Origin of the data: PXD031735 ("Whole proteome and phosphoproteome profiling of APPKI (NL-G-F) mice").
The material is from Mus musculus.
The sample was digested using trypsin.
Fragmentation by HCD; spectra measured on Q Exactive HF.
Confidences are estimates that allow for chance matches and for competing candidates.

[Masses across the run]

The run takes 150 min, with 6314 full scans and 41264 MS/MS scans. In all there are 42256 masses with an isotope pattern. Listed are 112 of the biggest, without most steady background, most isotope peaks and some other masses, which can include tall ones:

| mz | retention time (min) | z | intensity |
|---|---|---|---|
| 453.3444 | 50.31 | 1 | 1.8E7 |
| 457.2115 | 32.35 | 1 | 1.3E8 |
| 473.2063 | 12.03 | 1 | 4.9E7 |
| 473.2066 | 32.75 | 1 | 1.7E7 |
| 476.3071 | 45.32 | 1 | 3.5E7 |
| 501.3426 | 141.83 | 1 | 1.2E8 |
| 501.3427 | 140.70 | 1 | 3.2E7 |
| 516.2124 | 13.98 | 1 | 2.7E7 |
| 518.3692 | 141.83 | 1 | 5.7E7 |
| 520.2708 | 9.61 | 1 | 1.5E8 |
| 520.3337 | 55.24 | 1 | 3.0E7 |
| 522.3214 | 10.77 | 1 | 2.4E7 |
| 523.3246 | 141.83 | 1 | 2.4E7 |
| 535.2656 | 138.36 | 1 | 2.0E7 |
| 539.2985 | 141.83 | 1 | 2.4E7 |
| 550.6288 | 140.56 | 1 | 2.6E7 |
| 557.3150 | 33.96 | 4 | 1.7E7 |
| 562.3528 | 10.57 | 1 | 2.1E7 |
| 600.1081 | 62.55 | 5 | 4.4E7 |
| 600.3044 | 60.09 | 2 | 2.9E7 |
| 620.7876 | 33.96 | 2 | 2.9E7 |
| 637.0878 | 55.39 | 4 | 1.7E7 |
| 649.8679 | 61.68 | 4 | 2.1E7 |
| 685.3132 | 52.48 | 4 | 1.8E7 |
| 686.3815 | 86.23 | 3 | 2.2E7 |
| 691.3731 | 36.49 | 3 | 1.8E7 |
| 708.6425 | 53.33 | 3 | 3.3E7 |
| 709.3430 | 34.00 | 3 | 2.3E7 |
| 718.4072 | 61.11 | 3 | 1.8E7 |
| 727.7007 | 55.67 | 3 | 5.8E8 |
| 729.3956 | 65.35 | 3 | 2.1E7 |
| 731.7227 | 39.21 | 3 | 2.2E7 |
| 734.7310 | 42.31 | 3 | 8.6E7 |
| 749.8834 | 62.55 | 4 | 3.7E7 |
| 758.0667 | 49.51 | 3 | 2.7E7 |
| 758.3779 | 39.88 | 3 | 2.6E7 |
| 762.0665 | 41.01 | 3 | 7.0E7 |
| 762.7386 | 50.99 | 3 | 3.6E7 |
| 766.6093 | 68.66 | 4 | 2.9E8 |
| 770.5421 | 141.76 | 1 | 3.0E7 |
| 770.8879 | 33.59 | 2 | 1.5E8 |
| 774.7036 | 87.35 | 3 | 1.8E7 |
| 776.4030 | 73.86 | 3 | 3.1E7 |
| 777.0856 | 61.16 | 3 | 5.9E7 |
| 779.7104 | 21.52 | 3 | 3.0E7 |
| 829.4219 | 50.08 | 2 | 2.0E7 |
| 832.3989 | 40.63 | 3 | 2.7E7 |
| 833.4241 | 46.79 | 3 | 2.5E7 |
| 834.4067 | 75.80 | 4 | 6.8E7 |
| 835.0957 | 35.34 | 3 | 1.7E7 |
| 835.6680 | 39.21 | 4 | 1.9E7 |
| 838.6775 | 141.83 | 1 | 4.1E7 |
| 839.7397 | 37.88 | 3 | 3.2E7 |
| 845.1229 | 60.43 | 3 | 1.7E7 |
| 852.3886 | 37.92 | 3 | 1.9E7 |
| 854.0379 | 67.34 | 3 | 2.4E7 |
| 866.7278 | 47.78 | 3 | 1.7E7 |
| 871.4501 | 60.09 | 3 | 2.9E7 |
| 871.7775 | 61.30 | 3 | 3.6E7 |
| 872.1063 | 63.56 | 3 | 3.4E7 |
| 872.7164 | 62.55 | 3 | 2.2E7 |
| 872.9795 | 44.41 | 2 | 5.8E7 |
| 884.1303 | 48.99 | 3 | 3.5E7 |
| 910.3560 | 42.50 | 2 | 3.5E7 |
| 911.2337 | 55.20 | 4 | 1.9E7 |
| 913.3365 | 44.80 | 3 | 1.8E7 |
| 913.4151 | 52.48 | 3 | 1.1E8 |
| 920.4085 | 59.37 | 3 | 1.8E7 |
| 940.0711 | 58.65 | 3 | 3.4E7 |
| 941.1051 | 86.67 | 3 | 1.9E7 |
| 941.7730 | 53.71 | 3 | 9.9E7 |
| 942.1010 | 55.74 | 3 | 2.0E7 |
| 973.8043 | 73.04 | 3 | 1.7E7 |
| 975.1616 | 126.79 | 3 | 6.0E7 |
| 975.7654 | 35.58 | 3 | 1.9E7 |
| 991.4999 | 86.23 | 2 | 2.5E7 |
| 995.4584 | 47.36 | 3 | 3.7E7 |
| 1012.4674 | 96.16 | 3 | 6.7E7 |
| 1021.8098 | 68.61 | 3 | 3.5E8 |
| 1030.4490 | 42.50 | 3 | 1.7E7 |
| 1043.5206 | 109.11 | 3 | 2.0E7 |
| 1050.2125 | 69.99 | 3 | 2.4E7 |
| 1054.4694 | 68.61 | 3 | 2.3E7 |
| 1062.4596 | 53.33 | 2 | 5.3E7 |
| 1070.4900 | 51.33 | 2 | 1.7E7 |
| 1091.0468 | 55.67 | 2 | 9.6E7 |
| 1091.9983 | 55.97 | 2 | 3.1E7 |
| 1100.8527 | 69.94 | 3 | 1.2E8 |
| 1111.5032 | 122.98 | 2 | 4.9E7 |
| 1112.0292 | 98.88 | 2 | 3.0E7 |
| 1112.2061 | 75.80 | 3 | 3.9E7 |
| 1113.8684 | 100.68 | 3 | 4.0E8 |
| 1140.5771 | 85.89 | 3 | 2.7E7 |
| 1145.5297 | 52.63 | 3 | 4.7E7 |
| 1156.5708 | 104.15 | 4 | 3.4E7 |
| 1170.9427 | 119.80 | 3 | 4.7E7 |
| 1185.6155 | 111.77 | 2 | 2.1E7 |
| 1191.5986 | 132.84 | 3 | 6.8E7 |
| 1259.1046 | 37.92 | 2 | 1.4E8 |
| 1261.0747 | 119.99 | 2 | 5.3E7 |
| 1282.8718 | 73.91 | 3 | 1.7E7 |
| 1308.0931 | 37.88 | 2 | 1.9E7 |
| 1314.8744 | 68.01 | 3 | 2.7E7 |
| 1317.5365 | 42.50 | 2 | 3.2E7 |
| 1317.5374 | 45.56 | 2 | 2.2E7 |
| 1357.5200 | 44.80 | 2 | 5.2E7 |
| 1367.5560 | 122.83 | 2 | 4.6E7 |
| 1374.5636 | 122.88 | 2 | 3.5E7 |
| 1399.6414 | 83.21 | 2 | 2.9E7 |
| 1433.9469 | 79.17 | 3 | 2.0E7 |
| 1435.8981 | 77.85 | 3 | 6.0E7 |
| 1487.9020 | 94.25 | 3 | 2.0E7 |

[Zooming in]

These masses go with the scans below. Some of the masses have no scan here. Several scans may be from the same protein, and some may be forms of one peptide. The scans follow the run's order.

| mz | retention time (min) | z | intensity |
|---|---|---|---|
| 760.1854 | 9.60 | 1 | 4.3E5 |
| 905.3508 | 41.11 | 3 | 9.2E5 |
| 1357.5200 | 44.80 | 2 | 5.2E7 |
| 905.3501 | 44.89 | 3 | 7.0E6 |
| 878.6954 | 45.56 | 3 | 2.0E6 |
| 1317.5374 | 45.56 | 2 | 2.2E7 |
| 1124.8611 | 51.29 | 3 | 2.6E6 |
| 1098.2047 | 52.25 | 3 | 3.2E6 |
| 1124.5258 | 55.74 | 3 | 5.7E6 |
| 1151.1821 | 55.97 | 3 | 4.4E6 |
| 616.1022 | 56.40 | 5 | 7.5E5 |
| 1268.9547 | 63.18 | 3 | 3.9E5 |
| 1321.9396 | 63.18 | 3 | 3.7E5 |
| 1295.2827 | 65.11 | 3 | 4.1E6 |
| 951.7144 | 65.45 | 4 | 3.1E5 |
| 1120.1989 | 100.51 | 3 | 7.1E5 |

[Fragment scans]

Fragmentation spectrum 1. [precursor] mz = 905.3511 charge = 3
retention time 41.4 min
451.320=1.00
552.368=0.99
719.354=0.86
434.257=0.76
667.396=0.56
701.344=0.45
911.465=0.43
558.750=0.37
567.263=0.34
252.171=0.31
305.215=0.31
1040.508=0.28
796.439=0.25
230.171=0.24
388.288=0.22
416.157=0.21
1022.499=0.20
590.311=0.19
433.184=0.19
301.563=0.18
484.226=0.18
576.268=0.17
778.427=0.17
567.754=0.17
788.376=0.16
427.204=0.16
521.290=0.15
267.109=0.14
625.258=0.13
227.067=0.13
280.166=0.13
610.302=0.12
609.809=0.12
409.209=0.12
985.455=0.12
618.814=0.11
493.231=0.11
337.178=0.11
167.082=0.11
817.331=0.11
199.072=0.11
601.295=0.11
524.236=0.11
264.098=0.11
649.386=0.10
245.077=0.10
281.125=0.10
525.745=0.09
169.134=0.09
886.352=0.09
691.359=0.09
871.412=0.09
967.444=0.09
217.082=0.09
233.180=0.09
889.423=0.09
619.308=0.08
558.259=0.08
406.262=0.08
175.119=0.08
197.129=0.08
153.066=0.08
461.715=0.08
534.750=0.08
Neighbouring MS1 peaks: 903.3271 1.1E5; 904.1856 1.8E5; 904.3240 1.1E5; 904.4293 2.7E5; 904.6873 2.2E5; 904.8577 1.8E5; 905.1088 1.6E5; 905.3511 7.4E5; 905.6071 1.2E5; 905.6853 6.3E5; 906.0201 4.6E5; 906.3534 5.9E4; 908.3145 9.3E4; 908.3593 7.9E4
Top candidate: [TMTpro]-ESS[Phospho]ES[Phospho]T[Phospho]NTT[Phospho]IEDEDTK[TMTpro]
Certainty: outside chance, 30%
Alternatives: [TMTpro]-ESS[Phospho]ES[Phospho]T[Phospho]NT[Phospho]TIEDEDTK[TMTpro] (outside chance, 25%); [TMTpro]-ESS[Phospho]ES[Phospho]TNT[Phospho]T[Phospho]IEDEDTK[TMTpro] (outside chance, 25%); [TMTpro]-ESS[Phospho]EST[Phospho]NT[Phospho]T[Phospho]IEDEDTK[TMTpro] (outside chance, 15%)
These differ only in where the modification sits.
Protein: Calcium/calmodulin-dependent protein kinase type II subunit alpha (Camk2a, P11798)
Interpreted peaks, assuming the first: 199.07 -> DT-H2O internal; 217.08 -> DT internal; 227.07 -> ED-H2O internal; 245.08 -> ED internal; 305.22 -> intact tag; 406.26 -> a1; 434.26 -> b1; 451.32 -> y1; 521.29 -> b2; 552.37 -> y2; 590.31 -> b3-H3PO4; 618.81 -> y8-H3PO4(2+); 649.39 -> y3-H2O; 667.40 -> y3; 719.35 -> b4-H3PO4; 778.43 -> y4-H2O; 796.44 -> y4; 817.33 -> b4; 886.35 -> b5-H3PO4; 911.47 -> y5; 1022.50 -> y6-H2O; 1040.51 -> y6

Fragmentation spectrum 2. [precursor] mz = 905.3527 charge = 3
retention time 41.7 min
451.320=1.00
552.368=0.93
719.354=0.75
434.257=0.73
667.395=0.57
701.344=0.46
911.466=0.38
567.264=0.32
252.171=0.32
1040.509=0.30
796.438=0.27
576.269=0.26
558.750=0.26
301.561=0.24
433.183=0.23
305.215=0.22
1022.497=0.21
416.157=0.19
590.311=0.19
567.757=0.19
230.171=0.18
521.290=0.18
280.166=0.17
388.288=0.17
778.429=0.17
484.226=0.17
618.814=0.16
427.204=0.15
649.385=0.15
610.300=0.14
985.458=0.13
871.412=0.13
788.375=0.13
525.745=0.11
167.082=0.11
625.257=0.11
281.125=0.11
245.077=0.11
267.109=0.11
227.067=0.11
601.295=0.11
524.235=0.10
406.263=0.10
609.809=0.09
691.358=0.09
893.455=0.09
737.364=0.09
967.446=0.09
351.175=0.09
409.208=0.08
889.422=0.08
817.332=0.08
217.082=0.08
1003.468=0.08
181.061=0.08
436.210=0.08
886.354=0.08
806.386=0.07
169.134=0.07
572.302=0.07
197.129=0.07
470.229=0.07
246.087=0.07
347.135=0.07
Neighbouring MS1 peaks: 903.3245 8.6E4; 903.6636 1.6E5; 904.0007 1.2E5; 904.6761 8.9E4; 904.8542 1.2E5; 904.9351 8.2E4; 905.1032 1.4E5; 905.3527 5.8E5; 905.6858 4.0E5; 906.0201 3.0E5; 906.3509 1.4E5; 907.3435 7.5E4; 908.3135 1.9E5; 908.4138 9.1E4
Top candidate: [TMTpro]-ESS[Phospho]EST[Phospho]NT[Phospho]T[Phospho]IEDEDTK[TMTpro]
Certainty: uncertain, 55%
Alternatives: [TMTpro]-ESSES[Phospho]T[Phospho]NT[Phospho]T[Phospho]IEDEDTK[TMTpro] (outside chance, 20%); [TMTpro]-ESS[Phospho]ES[Phospho]T[Phospho]NTT[Phospho]IEDEDTK[TMTpro] (outside chance, 5%); [TMTpro]-ESS[Phospho]ES[Phospho]T[Phospho]NT[Phospho]TIEDEDTK[TMTpro] (outside chance, 5%)
These differ only in where the modification sits.
Protein: Calcium/calmodulin-dependent protein kinase type II subunit alpha (Camk2a, P11798)
Interpreted peaks, assuming the first: 217.08 -> ES internal; 227.07 -> ED-H2O internal; 245.08 -> ED internal; 305.22 -> intact tag; 406.26 -> a1; 434.26 -> b1; 451.32 -> y1; 521.29 -> b2; 552.37 -> y2; 590.31 -> b3-H3PO4; 618.81 -> y8-H3PO4(2+); 649.39 -> y3-H2O; 667.40 -> y3; 719.35 -> b4-H3PO4; 778.43 -> y4-H2O; 796.44 -> y4; 806.39 -> b5-H3PO4; 817.33 -> b4; 886.35 -> b5-H2O; 893.46 -> y5-H2O; 911.47 -> y5; 1022.50 -> y6-H2O; 1040.51 -> y6

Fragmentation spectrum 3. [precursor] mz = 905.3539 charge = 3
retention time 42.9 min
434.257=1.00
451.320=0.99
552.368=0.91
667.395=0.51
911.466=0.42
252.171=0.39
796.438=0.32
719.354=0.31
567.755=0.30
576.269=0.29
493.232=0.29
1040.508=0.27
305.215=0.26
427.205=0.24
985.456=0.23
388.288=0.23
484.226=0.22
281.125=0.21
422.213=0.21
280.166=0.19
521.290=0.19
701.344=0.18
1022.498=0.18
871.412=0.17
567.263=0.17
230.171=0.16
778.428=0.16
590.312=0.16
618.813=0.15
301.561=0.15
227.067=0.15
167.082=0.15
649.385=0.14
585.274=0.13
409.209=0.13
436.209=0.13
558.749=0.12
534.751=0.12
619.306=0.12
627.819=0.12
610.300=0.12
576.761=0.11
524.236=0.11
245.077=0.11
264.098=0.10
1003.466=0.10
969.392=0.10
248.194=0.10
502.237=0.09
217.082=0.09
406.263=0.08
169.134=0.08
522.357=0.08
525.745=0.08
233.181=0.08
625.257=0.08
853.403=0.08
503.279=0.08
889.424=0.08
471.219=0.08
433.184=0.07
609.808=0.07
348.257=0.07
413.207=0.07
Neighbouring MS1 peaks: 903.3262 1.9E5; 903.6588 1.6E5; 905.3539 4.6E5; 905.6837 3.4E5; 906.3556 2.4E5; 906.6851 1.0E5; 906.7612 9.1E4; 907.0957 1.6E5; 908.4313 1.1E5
Top candidate: [TMTpro]-ESS[Phospho]ES[Phospho]T[Phospho]NT[Phospho]TIEDEDTK[TMTpro]
Certainty: outside chance, 30%
Alternatives: [TMTpro]-ESS[Phospho]ES[Phospho]T[Phospho]NTT[Phospho]IEDEDTK[TMTpro] (outside chance, 20%); [TMTpro]-ESS[Phospho]ES[Phospho]TNT[Phospho]T[Phospho]IEDEDTK[TMTpro] (outside chance, 15%); [TMTpro]-ESS[Phospho]EST[Phospho]NT[Phospho]T[Phospho]IEDEDTK[TMTpro] (outside chance, 15%); other (outside chance, 20%)
These differ only in where the modification sits.
Protein: Calcium/calmodulin-dependent protein kinase type II subunit alpha (Camk2a, P11798)
Interpreted peaks, assuming the first: 217.08 -> DT internal; 227.07 -> ED-H2O internal; 245.08 -> ED internal; 305.22 -> intact tag; 406.26 -> a1; 434.26 -> b1; 451.32 -> y1; 503.28 -> b2-H2O; 521.29 -> b2; 552.37 -> y2; 590.31 -> b3-H3PO4; 618.81 -> y8-H2O(2+); 619.31 -> y8-NH3(2+); 627.82 -> y8(2+); 649.39 -> y3-H2O; 667.40 -> y3; 719.35 -> b4-H3PO4; 778.43 -> y4-H2O; 796.44 -> y4; 911.47 -> y5; 1022.50 -> y6-H2O; 1040.51 -> y6

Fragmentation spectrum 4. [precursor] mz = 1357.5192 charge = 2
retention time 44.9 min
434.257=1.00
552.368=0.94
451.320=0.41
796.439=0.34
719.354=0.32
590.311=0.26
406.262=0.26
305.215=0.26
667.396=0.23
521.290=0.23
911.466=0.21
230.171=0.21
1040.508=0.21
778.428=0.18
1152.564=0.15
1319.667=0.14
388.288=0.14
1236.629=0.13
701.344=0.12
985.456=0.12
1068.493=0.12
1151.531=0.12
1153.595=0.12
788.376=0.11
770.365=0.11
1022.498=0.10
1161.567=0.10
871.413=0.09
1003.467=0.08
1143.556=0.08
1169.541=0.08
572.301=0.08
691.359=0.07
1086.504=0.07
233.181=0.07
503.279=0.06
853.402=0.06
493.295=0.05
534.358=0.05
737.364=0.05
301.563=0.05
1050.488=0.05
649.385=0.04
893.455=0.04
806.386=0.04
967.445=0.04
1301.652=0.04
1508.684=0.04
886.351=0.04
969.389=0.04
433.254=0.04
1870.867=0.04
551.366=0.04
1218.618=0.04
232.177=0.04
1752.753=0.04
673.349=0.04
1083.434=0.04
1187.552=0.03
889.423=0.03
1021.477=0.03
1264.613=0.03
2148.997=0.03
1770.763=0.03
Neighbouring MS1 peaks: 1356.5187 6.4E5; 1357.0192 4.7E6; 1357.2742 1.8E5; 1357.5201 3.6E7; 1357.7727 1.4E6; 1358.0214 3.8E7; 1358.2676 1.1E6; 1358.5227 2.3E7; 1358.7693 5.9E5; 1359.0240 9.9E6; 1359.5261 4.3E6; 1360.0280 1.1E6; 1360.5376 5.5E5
Top candidate: [TMTpro]-ESSES[Phospho]T[Phospho]NT[Phospho]T[Phospho]IEDEDTK[TMTpro]
Certainty: probable, 90%
Alternatives: [TMTpro]-ESS[Phospho]EST[Phospho]NT[Phospho]T[Phospho]IEDEDTK[TMTpro] (outside chance, 5%)
These differ only in where the modification sits.
Protein: Calcium/calmodulin-dependent protein kinase type II subunit alpha (Camk2a, P11798)
Interpreted peaks, assuming the first: 305.22 -> intact tag; 406.26 -> a1; 434.26 -> b1; 451.32 -> y1; 493.30 -> a2; 503.28 -> b2-H2O; 521.29 -> b2; 534.36 -> y2-H2O; 552.37 -> y2; 590.31 -> b3-H2O; 649.39 -> y3-H2O; 667.40 -> y3; 719.35 -> b4-H2O; 737.36 -> b4; 778.43 -> y4-H2O; 796.44 -> y4; 806.39 -> b5-H3PO4; 886.35 -> b5-H2O; 893.46 -> y5-H2O; 911.47 -> y5; 1022.50 -> y6-H2O; 1040.51 -> y6; 1153.60 -> y7; 1236.63 -> y8-H3PO4

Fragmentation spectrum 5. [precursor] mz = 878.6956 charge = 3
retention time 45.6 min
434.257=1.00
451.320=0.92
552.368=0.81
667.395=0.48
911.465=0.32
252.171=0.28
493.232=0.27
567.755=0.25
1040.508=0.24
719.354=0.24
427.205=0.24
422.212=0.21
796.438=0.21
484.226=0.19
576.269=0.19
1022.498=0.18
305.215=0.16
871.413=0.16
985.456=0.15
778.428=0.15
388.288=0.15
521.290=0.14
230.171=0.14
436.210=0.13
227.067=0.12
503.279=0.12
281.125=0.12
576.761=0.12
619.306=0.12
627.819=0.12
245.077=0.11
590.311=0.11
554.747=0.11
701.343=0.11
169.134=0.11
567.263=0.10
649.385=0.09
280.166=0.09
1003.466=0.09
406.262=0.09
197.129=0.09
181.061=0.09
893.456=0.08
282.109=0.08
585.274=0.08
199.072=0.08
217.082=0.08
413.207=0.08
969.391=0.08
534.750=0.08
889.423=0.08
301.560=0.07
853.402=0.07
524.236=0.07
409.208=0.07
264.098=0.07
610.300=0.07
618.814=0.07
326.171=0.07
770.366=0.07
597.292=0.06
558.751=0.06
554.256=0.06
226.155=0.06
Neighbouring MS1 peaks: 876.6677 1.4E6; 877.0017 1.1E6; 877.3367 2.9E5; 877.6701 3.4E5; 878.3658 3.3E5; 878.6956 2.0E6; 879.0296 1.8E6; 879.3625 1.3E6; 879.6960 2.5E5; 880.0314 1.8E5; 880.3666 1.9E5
Top candidate: [TMTpro]-ESS[Phospho]ES[Phospho]T[Phospho]NTTIEDEDTK[TMTpro]
Certainty: outside chance, 20%
Alternatives: [TMTpro]-ESS[Phospho]ES[Phospho]TNT[Phospho]TIEDEDTK[TMTpro] (outside chance, 15%); [TMTpro]-ESS[Phospho]EST[Phospho]NT[Phospho]TIEDEDTK[TMTpro] (outside chance, 10%); [TMTpro]-ESS[Phospho]ES[Phospho]TNTT[Phospho]IEDEDTK[TMTpro] (outside chance, 10%); other (uncertain, 45%)
These differ only in where the modification sits.
Protein: Calcium/calmodulin-dependent protein kinase type II subunit alpha (Camk2a, P11798), if the peptide is right
Interpreted peaks, assuming the first: 199.07 -> DT-H2O internal; 217.08 -> DT internal; 227.07 -> ED-H2O internal; 245.08 -> ED internal; 305.22 -> intact tag; 406.26 -> a1; 434.26 -> b1; 451.32 -> y1; 503.28 -> b2-H2O; 521.29 -> b2; 552.37 -> y2; 590.31 -> b3-H3PO4; 618.81 -> y8-H2O(2+); 619.31 -> y8-NH3(2+); 627.82 -> y8(2+); 649.39 -> y3-H2O; 667.40 -> y3; 719.35 -> b4-H3PO4; 778.43 -> y4-H2O; 796.44 -> y4; 893.46 -> y5-H2O; 911.47 -> y5; 1022.50 -> y6-H2O; 1040.51 -> y6

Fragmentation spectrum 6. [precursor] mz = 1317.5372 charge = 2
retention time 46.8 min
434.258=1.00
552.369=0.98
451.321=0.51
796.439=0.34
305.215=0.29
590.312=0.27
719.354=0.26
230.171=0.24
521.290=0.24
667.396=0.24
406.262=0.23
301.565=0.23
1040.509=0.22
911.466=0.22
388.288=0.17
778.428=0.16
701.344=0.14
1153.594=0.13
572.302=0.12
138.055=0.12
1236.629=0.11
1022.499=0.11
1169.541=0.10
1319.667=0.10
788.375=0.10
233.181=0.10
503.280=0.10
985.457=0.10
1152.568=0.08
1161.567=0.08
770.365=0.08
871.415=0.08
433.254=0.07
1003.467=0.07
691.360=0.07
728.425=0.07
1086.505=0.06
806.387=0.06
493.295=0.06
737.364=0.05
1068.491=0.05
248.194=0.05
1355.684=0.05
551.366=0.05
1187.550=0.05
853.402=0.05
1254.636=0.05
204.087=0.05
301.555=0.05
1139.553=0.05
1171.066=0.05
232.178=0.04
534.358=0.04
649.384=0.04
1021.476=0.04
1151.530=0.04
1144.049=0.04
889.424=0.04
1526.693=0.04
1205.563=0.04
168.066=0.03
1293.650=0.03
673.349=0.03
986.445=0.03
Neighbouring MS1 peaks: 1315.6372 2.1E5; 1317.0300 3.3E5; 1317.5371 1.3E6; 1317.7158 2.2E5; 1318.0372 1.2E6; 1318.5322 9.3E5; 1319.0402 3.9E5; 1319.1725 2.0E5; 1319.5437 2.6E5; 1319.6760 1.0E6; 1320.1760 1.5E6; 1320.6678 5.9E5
Top candidate: [TMTpro]-ESSES[Phospho]TNT[Phospho]T[Phospho]IEDEDTK[TMTpro]
Certainty: uncertain, 50%
Alternatives: [TMTpro]-ESSES[Phospho]T[Phospho]NT[Phospho]TIEDEDTK[TMTpro] (outside chance, 15%); [TMTpro]-ESSEST[Phospho]NT[Phospho]T[Phospho]IEDEDTK[TMTpro] (outside chance, 15%); [TMTpro]-ESSES[Phospho]T[Phospho]NTT[Phospho]IEDEDTK[TMTpro] (outside chance, 5%)
These differ only in where the modification sits.
Protein: Calcium/calmodulin-dependent protein kinase type II subunit alpha (Camk2a, P11798)
Interpreted peaks, assuming the first: 305.22 -> intact tag; 406.26 -> a1; 434.26 -> b1; 451.32 -> y1; 493.30 -> a2; 503.28 -> b2-H2O; 521.29 -> b2; 534.36 -> y2-H2O; 552.37 -> y2; 590.31 -> b3-H2O; 649.38 -> y3-H2O; 667.40 -> y3; 719.35 -> b4-H2O; 737.36 -> b4; 778.43 -> y4-H2O; 796.44 -> y4; 806.39 -> b5-H3PO4; 911.47 -> y5; 1021.48 -> b7-H3PO4; 1022.50 -> y6-H2O; 1040.51 -> y6; 1153.59 -> y7; 1236.63 -> y8-H3PO4

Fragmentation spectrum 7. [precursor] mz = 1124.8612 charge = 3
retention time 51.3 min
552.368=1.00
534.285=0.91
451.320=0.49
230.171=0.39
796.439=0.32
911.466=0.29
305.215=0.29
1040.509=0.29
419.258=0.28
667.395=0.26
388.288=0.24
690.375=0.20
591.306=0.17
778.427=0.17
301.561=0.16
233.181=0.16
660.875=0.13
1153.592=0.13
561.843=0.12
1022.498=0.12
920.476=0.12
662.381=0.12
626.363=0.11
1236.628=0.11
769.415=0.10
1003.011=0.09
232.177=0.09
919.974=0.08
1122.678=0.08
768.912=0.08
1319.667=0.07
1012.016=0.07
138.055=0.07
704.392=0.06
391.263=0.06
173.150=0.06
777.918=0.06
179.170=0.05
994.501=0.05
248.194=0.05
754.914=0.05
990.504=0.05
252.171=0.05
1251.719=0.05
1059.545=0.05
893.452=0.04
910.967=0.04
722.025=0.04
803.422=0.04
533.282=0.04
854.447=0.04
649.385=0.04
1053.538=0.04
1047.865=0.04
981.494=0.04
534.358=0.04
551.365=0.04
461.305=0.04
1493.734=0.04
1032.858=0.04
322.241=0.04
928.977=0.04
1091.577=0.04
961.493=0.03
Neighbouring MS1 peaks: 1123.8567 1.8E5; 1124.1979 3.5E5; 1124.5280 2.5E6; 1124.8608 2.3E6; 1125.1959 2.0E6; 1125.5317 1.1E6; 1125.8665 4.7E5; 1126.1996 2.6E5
Top candidate: [TMTpro]-NDGVK[TMTpro]ES[Phospho]SESTNTT[Phospho]IEDEDTK[TMTpro] at M+1
Certainty: favoured, 70%
Alternatives: [TMTpro]-NDGVK[TMTpro]ES[Phospho]SESTNT[Phospho]TIEDEDTK[TMTpro] at M+1 (outside chance, 15%); [TMTpro]-NDGVK[TMTpro]ESS[Phospho]ESTNTT[Phospho]IEDEDTK[TMTpro] at M+1 (outside chance, 5%)
These differ only in where the modification sits.
Protein: Calcium/calmodulin-dependent protein kinase type II subunit alpha (Camk2a, P11798)
Interpreted peaks, assuming the first: 305.22 -> intact tag; 391.26 -> a1; 419.26 -> b1; 451.32 -> y1; 534.29 -> b2; 534.36 -> y2-H2O; 552.37 -> y2; 561.84 -> b5(2+); 591.31 -> b3; 626.36 -> b6(2+); 649.39 -> y3-H2O; 660.88 -> b7-H3PO4(2+); 662.38 -> a4; 667.40 -> y3; 690.38 -> b4; 704.39 -> b8-H3PO4(2+); 768.91 -> b9-H3PO4(2+); 769.42 -> b9-H3PO4(2+) M+1; 778.43 -> y4-H2O; 796.44 -> y4; 893.45 -> y5-H2O; 911.47 -> y5; 919.97 -> b12-H3PO4(2+); 920.48 -> b12-H3PO4(2+) M+1; 1022.50 -> y6-H2O; 1040.51 -> y6; 1122.68 -> b5; 1153.59 -> y7; 1236.63 -> y8-H3PO4; 1251.72 -> b6

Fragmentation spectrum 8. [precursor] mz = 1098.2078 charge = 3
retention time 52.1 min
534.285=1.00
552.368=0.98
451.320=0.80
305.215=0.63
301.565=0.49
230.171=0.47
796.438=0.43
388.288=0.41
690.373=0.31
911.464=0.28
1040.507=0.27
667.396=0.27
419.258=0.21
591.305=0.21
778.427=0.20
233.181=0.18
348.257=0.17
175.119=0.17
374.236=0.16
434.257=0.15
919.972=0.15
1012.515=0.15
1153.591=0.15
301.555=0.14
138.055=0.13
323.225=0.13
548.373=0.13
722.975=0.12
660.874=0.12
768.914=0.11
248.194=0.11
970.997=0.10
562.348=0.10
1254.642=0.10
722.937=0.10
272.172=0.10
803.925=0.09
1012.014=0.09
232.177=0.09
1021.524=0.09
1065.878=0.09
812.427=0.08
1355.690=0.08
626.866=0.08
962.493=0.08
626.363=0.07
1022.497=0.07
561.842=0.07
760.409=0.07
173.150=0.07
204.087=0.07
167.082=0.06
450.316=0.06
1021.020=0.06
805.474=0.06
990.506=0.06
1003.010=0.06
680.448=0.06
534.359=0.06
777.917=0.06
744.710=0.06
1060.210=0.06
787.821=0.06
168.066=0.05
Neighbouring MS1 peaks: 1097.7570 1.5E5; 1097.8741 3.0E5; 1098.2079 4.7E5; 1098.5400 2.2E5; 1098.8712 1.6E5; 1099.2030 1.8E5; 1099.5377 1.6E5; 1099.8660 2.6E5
Top candidate: [TMTpro]-NDGVK[TMTpro]ES[Phospho]SESTNTTIEDEDTK[TMTpro] at M+1
Certainty: probable, 85%
Alternatives: [TMTpro]-NDGVK[TMTpro]ESS[Phospho]ESTNTTIEDEDTK[TMTpro] at M+1 (outside chance, 10%); [TMTpro]-NDGVK[TMTpro]ESSES[Phospho]TNTTIEDEDTK[TMTpro] at M+1 (outside chance, 5%)
These differ only in where the modification sits.
Protein: Calcium/calmodulin-dependent protein kinase type II subunit alpha (Camk2a, P11798)
Interpreted peaks, assuming the first: 305.22 -> intact tag; 419.26 -> b1; 451.32 -> y1; 534.29 -> b2; 534.36 -> y2-H2O; 552.37 -> y2; 561.84 -> b5(2+); 562.35 -> b5(2+) M+1; 591.31 -> b3; 626.36 -> b6(2+); 626.87 -> b6(2+) M+1; 660.87 -> b7-H3PO4(2+); 667.40 -> y3; 690.37 -> b4; 768.91 -> b9-H3PO4(2+); 778.43 -> y4-H2O; 796.44 -> y4; 812.43 -> b10-H3PO4(2+); 911.46 -> y5; 919.97 -> b12-H3PO4(2+); 1021.02 -> b14-H3PO4(2+); 1021.52 -> b14-H3PO4(2+) M+1; 1022.50 -> y6-H2O; 1040.51 -> y6; 1153.59 -> y7; 1254.64 -> y8; 1355.69 -> y9

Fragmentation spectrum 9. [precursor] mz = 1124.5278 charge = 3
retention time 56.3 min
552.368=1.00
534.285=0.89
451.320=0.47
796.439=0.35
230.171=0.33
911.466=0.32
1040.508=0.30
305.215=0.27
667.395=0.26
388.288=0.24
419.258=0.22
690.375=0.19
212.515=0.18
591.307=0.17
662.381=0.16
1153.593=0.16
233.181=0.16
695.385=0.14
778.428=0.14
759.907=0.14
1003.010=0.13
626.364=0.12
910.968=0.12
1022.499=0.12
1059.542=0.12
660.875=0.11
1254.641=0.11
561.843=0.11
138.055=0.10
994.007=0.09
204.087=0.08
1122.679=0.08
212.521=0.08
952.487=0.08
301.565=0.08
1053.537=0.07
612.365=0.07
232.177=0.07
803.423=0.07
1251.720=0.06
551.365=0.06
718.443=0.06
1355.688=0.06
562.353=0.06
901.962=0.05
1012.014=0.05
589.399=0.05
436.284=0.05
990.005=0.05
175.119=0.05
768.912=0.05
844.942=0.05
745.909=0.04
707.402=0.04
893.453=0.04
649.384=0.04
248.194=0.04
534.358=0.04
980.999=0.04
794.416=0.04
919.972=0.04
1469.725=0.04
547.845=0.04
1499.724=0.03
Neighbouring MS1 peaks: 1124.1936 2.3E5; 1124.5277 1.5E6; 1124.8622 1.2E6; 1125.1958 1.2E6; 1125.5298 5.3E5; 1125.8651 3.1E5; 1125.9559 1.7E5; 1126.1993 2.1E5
Against scan 4, this peptide measures about 657.54 Da heavier. Recurring here: that scan's y1, y2, y3, y4, y5, y6 and y7.
Top candidate: [TMTpro]-NDGVK[TMTpro]ES[Phospho]SES[Phospho]TNTTIEDEDTK[TMTpro]
Certainty: uncertain, 55%
Alternatives: [TMTpro]-NDGVK[TMTpro]ES[Phospho]SEST[Phospho]NTTIEDEDTK[TMTpro] (outside chance, 25%); [TMTpro]-NDGVK[TMTpro]ES[Phospho]S[Phospho]ESTNTTIEDEDTK[TMTpro] (outside chance, 5%)
These differ only in where the modification sits.
Protein: Calcium/calmodulin-dependent protein kinase type II subunit alpha (Camk2a, P11798)
Interpreted peaks, assuming the first: 305.22 -> intact tag; 419.26 -> b1; 451.32 -> y1; 534.29 -> b2; 534.36 -> y2-H2O; 552.37 -> y2; 561.84 -> b5(2+); 562.35 -> K[TMTpro]E internal; 589.40 -> GVK[TMTpro] internal; 591.31 -> b3; 626.36 -> b6(2+); 649.38 -> y3-H2O; 660.88 -> b7-H3PO4(2+); 662.38 -> a4; 667.40 -> y3; 690.38 -> b4; 718.44 -> GVK[TMTpro]E internal; 768.91 -> b9-H3PO4(2+); 778.43 -> y4-H2O; 796.44 -> y4; 893.45 -> y5-H2O; 911.47 -> y5; 1022.50 -> y6-H2O; 1040.51 -> y6; 1122.68 -> b5; 1153.59 -> y7; 1251.72 -> b6; 1254.64 -> y8; 1355.69 -> y9; 1469.73 -> y10

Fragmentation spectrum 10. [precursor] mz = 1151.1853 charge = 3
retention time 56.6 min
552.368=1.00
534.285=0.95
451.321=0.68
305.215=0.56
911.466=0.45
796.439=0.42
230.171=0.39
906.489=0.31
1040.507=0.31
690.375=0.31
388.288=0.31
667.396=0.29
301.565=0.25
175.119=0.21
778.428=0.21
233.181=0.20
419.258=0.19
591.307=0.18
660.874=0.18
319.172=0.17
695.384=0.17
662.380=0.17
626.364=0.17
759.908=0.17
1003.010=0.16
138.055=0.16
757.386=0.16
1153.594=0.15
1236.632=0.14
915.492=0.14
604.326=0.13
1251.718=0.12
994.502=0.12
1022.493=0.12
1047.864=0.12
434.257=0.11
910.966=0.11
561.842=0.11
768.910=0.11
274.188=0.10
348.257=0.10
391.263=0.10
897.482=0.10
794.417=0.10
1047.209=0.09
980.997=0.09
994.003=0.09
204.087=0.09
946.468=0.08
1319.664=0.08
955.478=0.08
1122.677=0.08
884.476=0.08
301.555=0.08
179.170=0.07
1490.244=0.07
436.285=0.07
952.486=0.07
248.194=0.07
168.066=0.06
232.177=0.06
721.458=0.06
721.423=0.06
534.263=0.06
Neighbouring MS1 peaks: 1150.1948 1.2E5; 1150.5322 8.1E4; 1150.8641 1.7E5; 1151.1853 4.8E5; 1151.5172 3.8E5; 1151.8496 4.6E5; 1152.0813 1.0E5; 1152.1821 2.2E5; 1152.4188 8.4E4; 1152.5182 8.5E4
Top candidate: [TMTpro]-NDGVK[TMTpro]ES[Phospho]SES[Phospho]TNTT[Phospho]IEDEDTK[TMTpro]
Certainty: outside chance, 30%
Alternatives: [TMTpro]-NDGVK[TMTpro]ES[Phospho]SEST[Phospho]NTT[Phospho]IEDEDTK[TMTpro] (outside chance, 25%); [TMTpro]-NDGVK[TMTpro]ES[Phospho]SESTNT[Phospho]T[Phospho]IEDEDTK[TMTpro] (outside chance, 15%); other (outside chance, 30%)
These differ only in where the modification sits.
Protein: Calcium/calmodulin-dependent protein kinase type II subunit alpha (Camk2a, P11798), if the peptide is right
Interpreted peaks, assuming the first: 305.22 -> intact tag; 391.26 -> a1; 419.26 -> b1; 451.32 -> y1; 534.29 -> b2; 552.37 -> y2; 561.84 -> b5(2+); 591.31 -> b3; 626.36 -> b6(2+); 660.87 -> b7-H3PO4(2+); 662.38 -> a4; 667.40 -> y3; 690.38 -> b4; 768.91 -> b9-H3PO4(2+); 778.43 -> y4-H2O; 796.44 -> y4; 911.47 -> y5; 1022.49 -> y6-H2O; 1040.51 -> y6; 1122.68 -> b5; 1153.59 -> y7; 1236.63 -> y8-H3PO4; 1251.72 -> b6

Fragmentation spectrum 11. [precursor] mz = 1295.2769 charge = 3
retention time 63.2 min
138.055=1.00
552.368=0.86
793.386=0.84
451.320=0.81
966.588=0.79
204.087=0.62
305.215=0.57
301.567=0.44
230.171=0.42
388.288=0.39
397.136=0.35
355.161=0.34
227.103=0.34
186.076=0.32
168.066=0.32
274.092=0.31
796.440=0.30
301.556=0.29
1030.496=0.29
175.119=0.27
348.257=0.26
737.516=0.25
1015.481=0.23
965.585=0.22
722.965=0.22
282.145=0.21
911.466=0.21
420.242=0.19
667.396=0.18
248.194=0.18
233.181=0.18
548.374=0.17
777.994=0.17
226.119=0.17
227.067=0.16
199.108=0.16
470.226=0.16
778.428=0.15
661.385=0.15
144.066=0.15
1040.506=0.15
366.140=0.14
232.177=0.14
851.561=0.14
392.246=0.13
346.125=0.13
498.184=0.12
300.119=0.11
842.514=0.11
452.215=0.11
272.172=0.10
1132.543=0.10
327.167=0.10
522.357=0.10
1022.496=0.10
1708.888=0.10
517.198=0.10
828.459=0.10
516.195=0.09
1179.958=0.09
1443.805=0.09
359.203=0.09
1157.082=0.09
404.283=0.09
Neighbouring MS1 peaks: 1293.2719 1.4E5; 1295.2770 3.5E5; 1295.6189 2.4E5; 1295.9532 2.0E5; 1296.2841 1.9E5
Top candidate: [TMTpro]-K[TMTpro]NDGVK[TMTpro]ES[Phospho]S[Phospho]ES[Phospho]TNTTIEDEDTK[TMTpro]
Certainty: outside chance, 10%
Alternatives: [TMTpro]-K[TMTpro]NDGVK[TMTpro]ESS[Phospho]ES[Phospho]T[Phospho]NTTIEDEDTK[TMTpro] (outside chance, 5%); [TMTpro]-K[TMTpro]NDGVK[TMTpro]ES[Phospho]S[Phospho]EST[Phospho]NTTIEDEDTK[TMTpro] (outside chance, 5%); [TMTpro]-K[TMTpro]NDGVK[TMTpro]ESS[Phospho]ES[Phospho]TNT[Phospho]TIEDEDTK[TMTpro] (outside chance, 5%); other (favoured, 75%)
These differ only in where the modification sits.
Protein: Calcium/calmodulin-dependent protein kinase type II subunit alpha (Camk2a, P11798), if the peptide is right
Interpreted peaks, assuming the first: 305.22 -> intact tag; 346.13 -> EDT internal; 451.32 -> y1; 552.37 -> y2; 667.40 -> y3; 737.52 -> b1; 777.99 -> b6(2+); 778.43 -> y4-H2O; 796.44 -> y4; 842.51 -> b7(2+); 851.56 -> b2; 911.47 -> y5; 966.59 -> b3; 1022.50 -> y6-H2O; 1040.51 -> y6

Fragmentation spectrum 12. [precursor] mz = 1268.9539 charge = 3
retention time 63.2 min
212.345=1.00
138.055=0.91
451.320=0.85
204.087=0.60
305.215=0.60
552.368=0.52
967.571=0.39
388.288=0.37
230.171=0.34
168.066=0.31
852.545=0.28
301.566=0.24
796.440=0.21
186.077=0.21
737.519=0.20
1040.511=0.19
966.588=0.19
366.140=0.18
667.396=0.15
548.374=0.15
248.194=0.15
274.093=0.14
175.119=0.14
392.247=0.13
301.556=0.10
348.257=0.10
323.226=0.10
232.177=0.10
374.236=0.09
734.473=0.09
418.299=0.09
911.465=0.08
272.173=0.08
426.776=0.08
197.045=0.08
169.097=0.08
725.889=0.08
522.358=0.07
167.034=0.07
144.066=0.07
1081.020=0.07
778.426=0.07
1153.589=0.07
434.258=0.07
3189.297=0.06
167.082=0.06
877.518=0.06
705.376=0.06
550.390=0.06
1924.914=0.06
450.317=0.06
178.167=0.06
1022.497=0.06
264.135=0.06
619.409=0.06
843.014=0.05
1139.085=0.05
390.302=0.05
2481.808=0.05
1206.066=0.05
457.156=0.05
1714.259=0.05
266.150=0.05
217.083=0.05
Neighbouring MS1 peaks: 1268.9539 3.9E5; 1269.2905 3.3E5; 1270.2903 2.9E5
Compared with scan 4, this peptide measures about 1090.82 Da heavier. The peaks in common include scan 4's y1, y2, y3, y4, y5, y6 and y7.
Top candidate: [TMTpro]-K[TMTpro]N[Deamidated]DGVK[TMTpro]ES[Phospho]SESTNT[Phospho]TIEDEDTK[TMTpro]
Certainty: probable, 90%
Protein: Calcium/calmodulin-dependent protein kinase type II subunit alpha (Camk2a, P11798)
Interpreted peaks: 305.22 -> intact tag; 426.78 -> b2(2+); 451.32 -> y1; 552.37 -> y2; 667.40 -> y3; 737.52 -> b1; 778.43 -> y4-H2O; 796.44 -> y4; 843.01 -> b7(2+); 852.55 -> b2; 877.52 -> b8-H3PO4(2+); 911.47 -> y5; 967.57 -> b3; 1022.50 -> y6-H2O; 1040.51 -> y6; 1153.59 -> y7

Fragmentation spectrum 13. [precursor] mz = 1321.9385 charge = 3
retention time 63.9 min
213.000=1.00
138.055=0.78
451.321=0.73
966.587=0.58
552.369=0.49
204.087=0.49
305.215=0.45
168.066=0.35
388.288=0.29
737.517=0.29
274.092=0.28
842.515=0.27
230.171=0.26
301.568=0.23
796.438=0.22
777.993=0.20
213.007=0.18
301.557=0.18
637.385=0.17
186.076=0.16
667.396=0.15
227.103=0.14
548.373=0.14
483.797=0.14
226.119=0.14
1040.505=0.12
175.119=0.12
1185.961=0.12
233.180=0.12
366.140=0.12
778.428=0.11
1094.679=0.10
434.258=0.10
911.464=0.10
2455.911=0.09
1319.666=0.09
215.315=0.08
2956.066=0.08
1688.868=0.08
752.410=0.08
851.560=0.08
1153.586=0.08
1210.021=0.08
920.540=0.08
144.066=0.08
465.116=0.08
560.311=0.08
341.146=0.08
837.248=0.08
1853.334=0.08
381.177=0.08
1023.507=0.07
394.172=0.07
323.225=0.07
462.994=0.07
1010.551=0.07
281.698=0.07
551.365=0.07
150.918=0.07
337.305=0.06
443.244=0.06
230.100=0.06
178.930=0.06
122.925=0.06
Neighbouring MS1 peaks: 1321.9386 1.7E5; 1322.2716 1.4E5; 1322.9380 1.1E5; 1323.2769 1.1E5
Top candidate: [TMTpro]-K[TMTpro]NDGVK[TMTpro]ESS[Phospho]ES[Phospho]T[Phospho]NTT[Phospho]IEDEDTK[TMTpro]
Certainty: outside chance, 15%
Alternatives: [TMTpro]-K[TMTpro]NDGVK[TMTpro]ESS[Phospho]ES[Phospho]T[Phospho]NT[Phospho]TIEDEDTK[TMTpro] (outside chance, 15%); [TMTpro]-K[TMTpro]NDGVK[TMTpro]ESS[Phospho]ES[Phospho]TNT[Phospho]T[Phospho]IEDEDTK[TMTpro] (outside chance, 15%); [TMTpro]-K[TMTpro]NDGVK[TMTpro]ESS[Phospho]EST[Phospho]NT[Phospho]T[Phospho]IEDEDTK[TMTpro] (outside chance, 10%); other (uncertain, 45%)
These differ only in where the modification sits.
Protein: Calcium/calmodulin-dependent protein kinase type II subunit alpha (Camk2a, P11798), if the peptide is right
Interpreted peaks, assuming the first: 305.22 -> intact tag; 451.32 -> y1; 483.80 -> b3(2+); 552.37 -> y2; 667.40 -> y3; 737.52 -> b1; 777.99 -> b6(2+); 778.43 -> y4-H2O; 796.44 -> y4; 842.52 -> b7(2+); 851.56 -> b2; 911.46 -> y5; 920.54 -> b9-H3PO4(2+); 966.59 -> b3; 1040.51 -> y6; 1153.59 -> y7

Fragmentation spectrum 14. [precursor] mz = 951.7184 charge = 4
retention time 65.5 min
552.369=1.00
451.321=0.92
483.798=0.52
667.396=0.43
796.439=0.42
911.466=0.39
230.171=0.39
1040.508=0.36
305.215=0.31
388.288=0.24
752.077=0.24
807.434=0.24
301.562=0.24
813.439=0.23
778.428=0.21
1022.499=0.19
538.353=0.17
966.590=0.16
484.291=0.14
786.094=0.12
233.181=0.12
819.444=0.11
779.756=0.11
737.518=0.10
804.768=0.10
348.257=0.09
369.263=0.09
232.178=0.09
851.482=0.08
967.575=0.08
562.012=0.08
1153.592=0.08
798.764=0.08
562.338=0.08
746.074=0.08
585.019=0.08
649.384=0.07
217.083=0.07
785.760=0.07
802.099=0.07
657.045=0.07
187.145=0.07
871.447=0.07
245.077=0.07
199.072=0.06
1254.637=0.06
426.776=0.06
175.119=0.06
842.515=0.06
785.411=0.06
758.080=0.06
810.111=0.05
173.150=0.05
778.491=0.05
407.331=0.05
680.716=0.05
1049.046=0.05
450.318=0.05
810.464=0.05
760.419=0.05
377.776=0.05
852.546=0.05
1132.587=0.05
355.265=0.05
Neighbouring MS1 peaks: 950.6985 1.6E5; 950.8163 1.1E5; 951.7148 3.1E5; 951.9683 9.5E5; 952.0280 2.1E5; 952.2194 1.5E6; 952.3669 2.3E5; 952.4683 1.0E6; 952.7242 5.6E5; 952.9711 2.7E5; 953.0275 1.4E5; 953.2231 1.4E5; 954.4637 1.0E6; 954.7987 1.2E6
Top candidate: [TMTpro]-K[TMTpro]NDGVK[TMTpro]ESS[Phospho]ES[Phospho]TNTTIEDEDTK[TMTpro]
Certainty: outside chance, 15%
Alternatives: [TMTpro]-K[TMTpro]NDGVK[TMTpro]ES[Phospho]S[Phospho]ESTNTTIEDEDTK[TMTpro] (outside chance, 15%); [TMTpro]-K[TMTpro]NDGVK[TMTpro]ES[Phospho]SES[Phospho]TNTTIEDEDTK[TMTpro] (outside chance, 10%); [TMTpro]-K[TMTpro]NDGVK[TMTpro]ESSES[Phospho]T[Phospho]NTTIEDEDTK[TMTpro] (outside chance, 10%); other (uncertain, 50%)
These differ only in where the modification sits.
Protein: Calcium/calmodulin-dependent protein kinase type II subunit alpha (Camk2a, P11798), if the peptide is right
Interpreted peaks, assuming the first: 199.07 -> ES-H2O internal; 217.08 -> ES internal; 245.08 -> ED internal; 305.22 -> intact tag; 369.26 -> b1(2+); 451.32 -> y1; 483.80 -> b3(2+); 552.37 -> y2; 562.01 -> b7(3+); 649.38 -> y3-H2O; 667.40 -> y3; 737.52 -> b1; 778.43 -> y4-H2O; 796.44 -> y4; 842.52 -> b7(2+); 911.47 -> y5; 966.59 -> b3; 1022.50 -> y6-H2O; 1040.51 -> y6; 1153.59 -> y7; 1254.64 -> y8

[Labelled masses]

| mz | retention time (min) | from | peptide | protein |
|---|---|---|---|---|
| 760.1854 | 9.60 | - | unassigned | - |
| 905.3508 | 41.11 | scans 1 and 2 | [TMTpro]-ESS[Phospho]EST[Phospho]NT[Phospho]T[Phospho]IEDEDTK[TMTpro] (site uncertain) | Camk2a |
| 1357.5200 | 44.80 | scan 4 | [TMTpro]-ESSES[Phospho]T[Phospho]NT[Phospho]T[Phospho]IEDEDTK[TMTpro] (site uncertain) | Camk2a |
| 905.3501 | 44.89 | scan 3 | [TMTpro]-ESS[Phospho]ES[Phospho]T[Phospho]NT[Phospho]TIEDEDTK[TMTpro] (site uncertain) | Camk2a |
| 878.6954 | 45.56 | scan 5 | [TMTpro]-ESS[Phospho]ES[Phospho]T[Phospho]NTTIEDEDTK[TMTpro] (only a guess) | Camk2a, if the peptide is right |
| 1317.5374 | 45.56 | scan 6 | [TMTpro]-ESSES[Phospho]TNT[Phospho]T[Phospho]IEDEDTK[TMTpro] (site uncertain) | Camk2a |
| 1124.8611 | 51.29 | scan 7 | [TMTpro]-NDGVK[TMTpro]ES[Phospho]SESTNTT[Phospho]IEDEDTK[TMTpro] at M+1 (site uncertain) | Camk2a |
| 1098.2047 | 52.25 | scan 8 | [TMTpro]-NDGVK[TMTpro]ES[Phospho]SESTNTTIEDEDTK[TMTpro] at M+1 (site uncertain) | Camk2a |
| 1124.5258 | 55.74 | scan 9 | [TMTpro]-NDGVK[TMTpro]ES[Phospho]SES[Phospho]TNTTIEDEDTK[TMTpro] (site uncertain) | Camk2a |
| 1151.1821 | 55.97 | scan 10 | [TMTpro]-NDGVK[TMTpro]ES[Phospho]SES[Phospho]TNTT[Phospho]IEDEDTK[TMTpro] (only a guess) | Camk2a, if the peptide is right |
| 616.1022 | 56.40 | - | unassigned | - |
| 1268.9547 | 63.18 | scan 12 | [TMTpro]-K[TMTpro]N[Deamidated]DGVK[TMTpro]ES[Phospho]SESTNT[Phospho]TIEDEDTK[TMTpro] | Camk2a |
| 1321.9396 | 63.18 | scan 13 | [TMTpro]-K[TMTpro]NDGVK[TMTpro]ESS[Phospho]ES[Phospho]T[Phospho]NTT[Phospho]IEDEDTK[TMTpro] (only a guess) | Camk2a, if the peptide is right |
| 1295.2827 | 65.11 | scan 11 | [TMTpro]-K[TMTpro]NDGVK[TMTpro]ES[Phospho]S[Phospho]ES[Phospho]TNTTIEDEDTK[TMTpro] (only a guess) | Camk2a, if the peptide is right |
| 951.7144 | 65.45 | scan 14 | [TMTpro]-K[TMTpro]NDGVK[TMTpro]ESS[Phospho]ES[Phospho]TNTTIEDEDTK[TMTpro] (only a guess) | Camk2a, if the peptide is right |
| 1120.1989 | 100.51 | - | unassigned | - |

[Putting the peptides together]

- Scans 1, 2, 3, 4, 6, 7, 8, 9 and 12: 3 peptides of Calcium/calmodulin-dependent protein kinase type II subunit alpha (Camk2a, P11798). These scans cover residues 323-344 of its 478 residues. Scans 5, 10, 11, 13 and 14 may belong here too.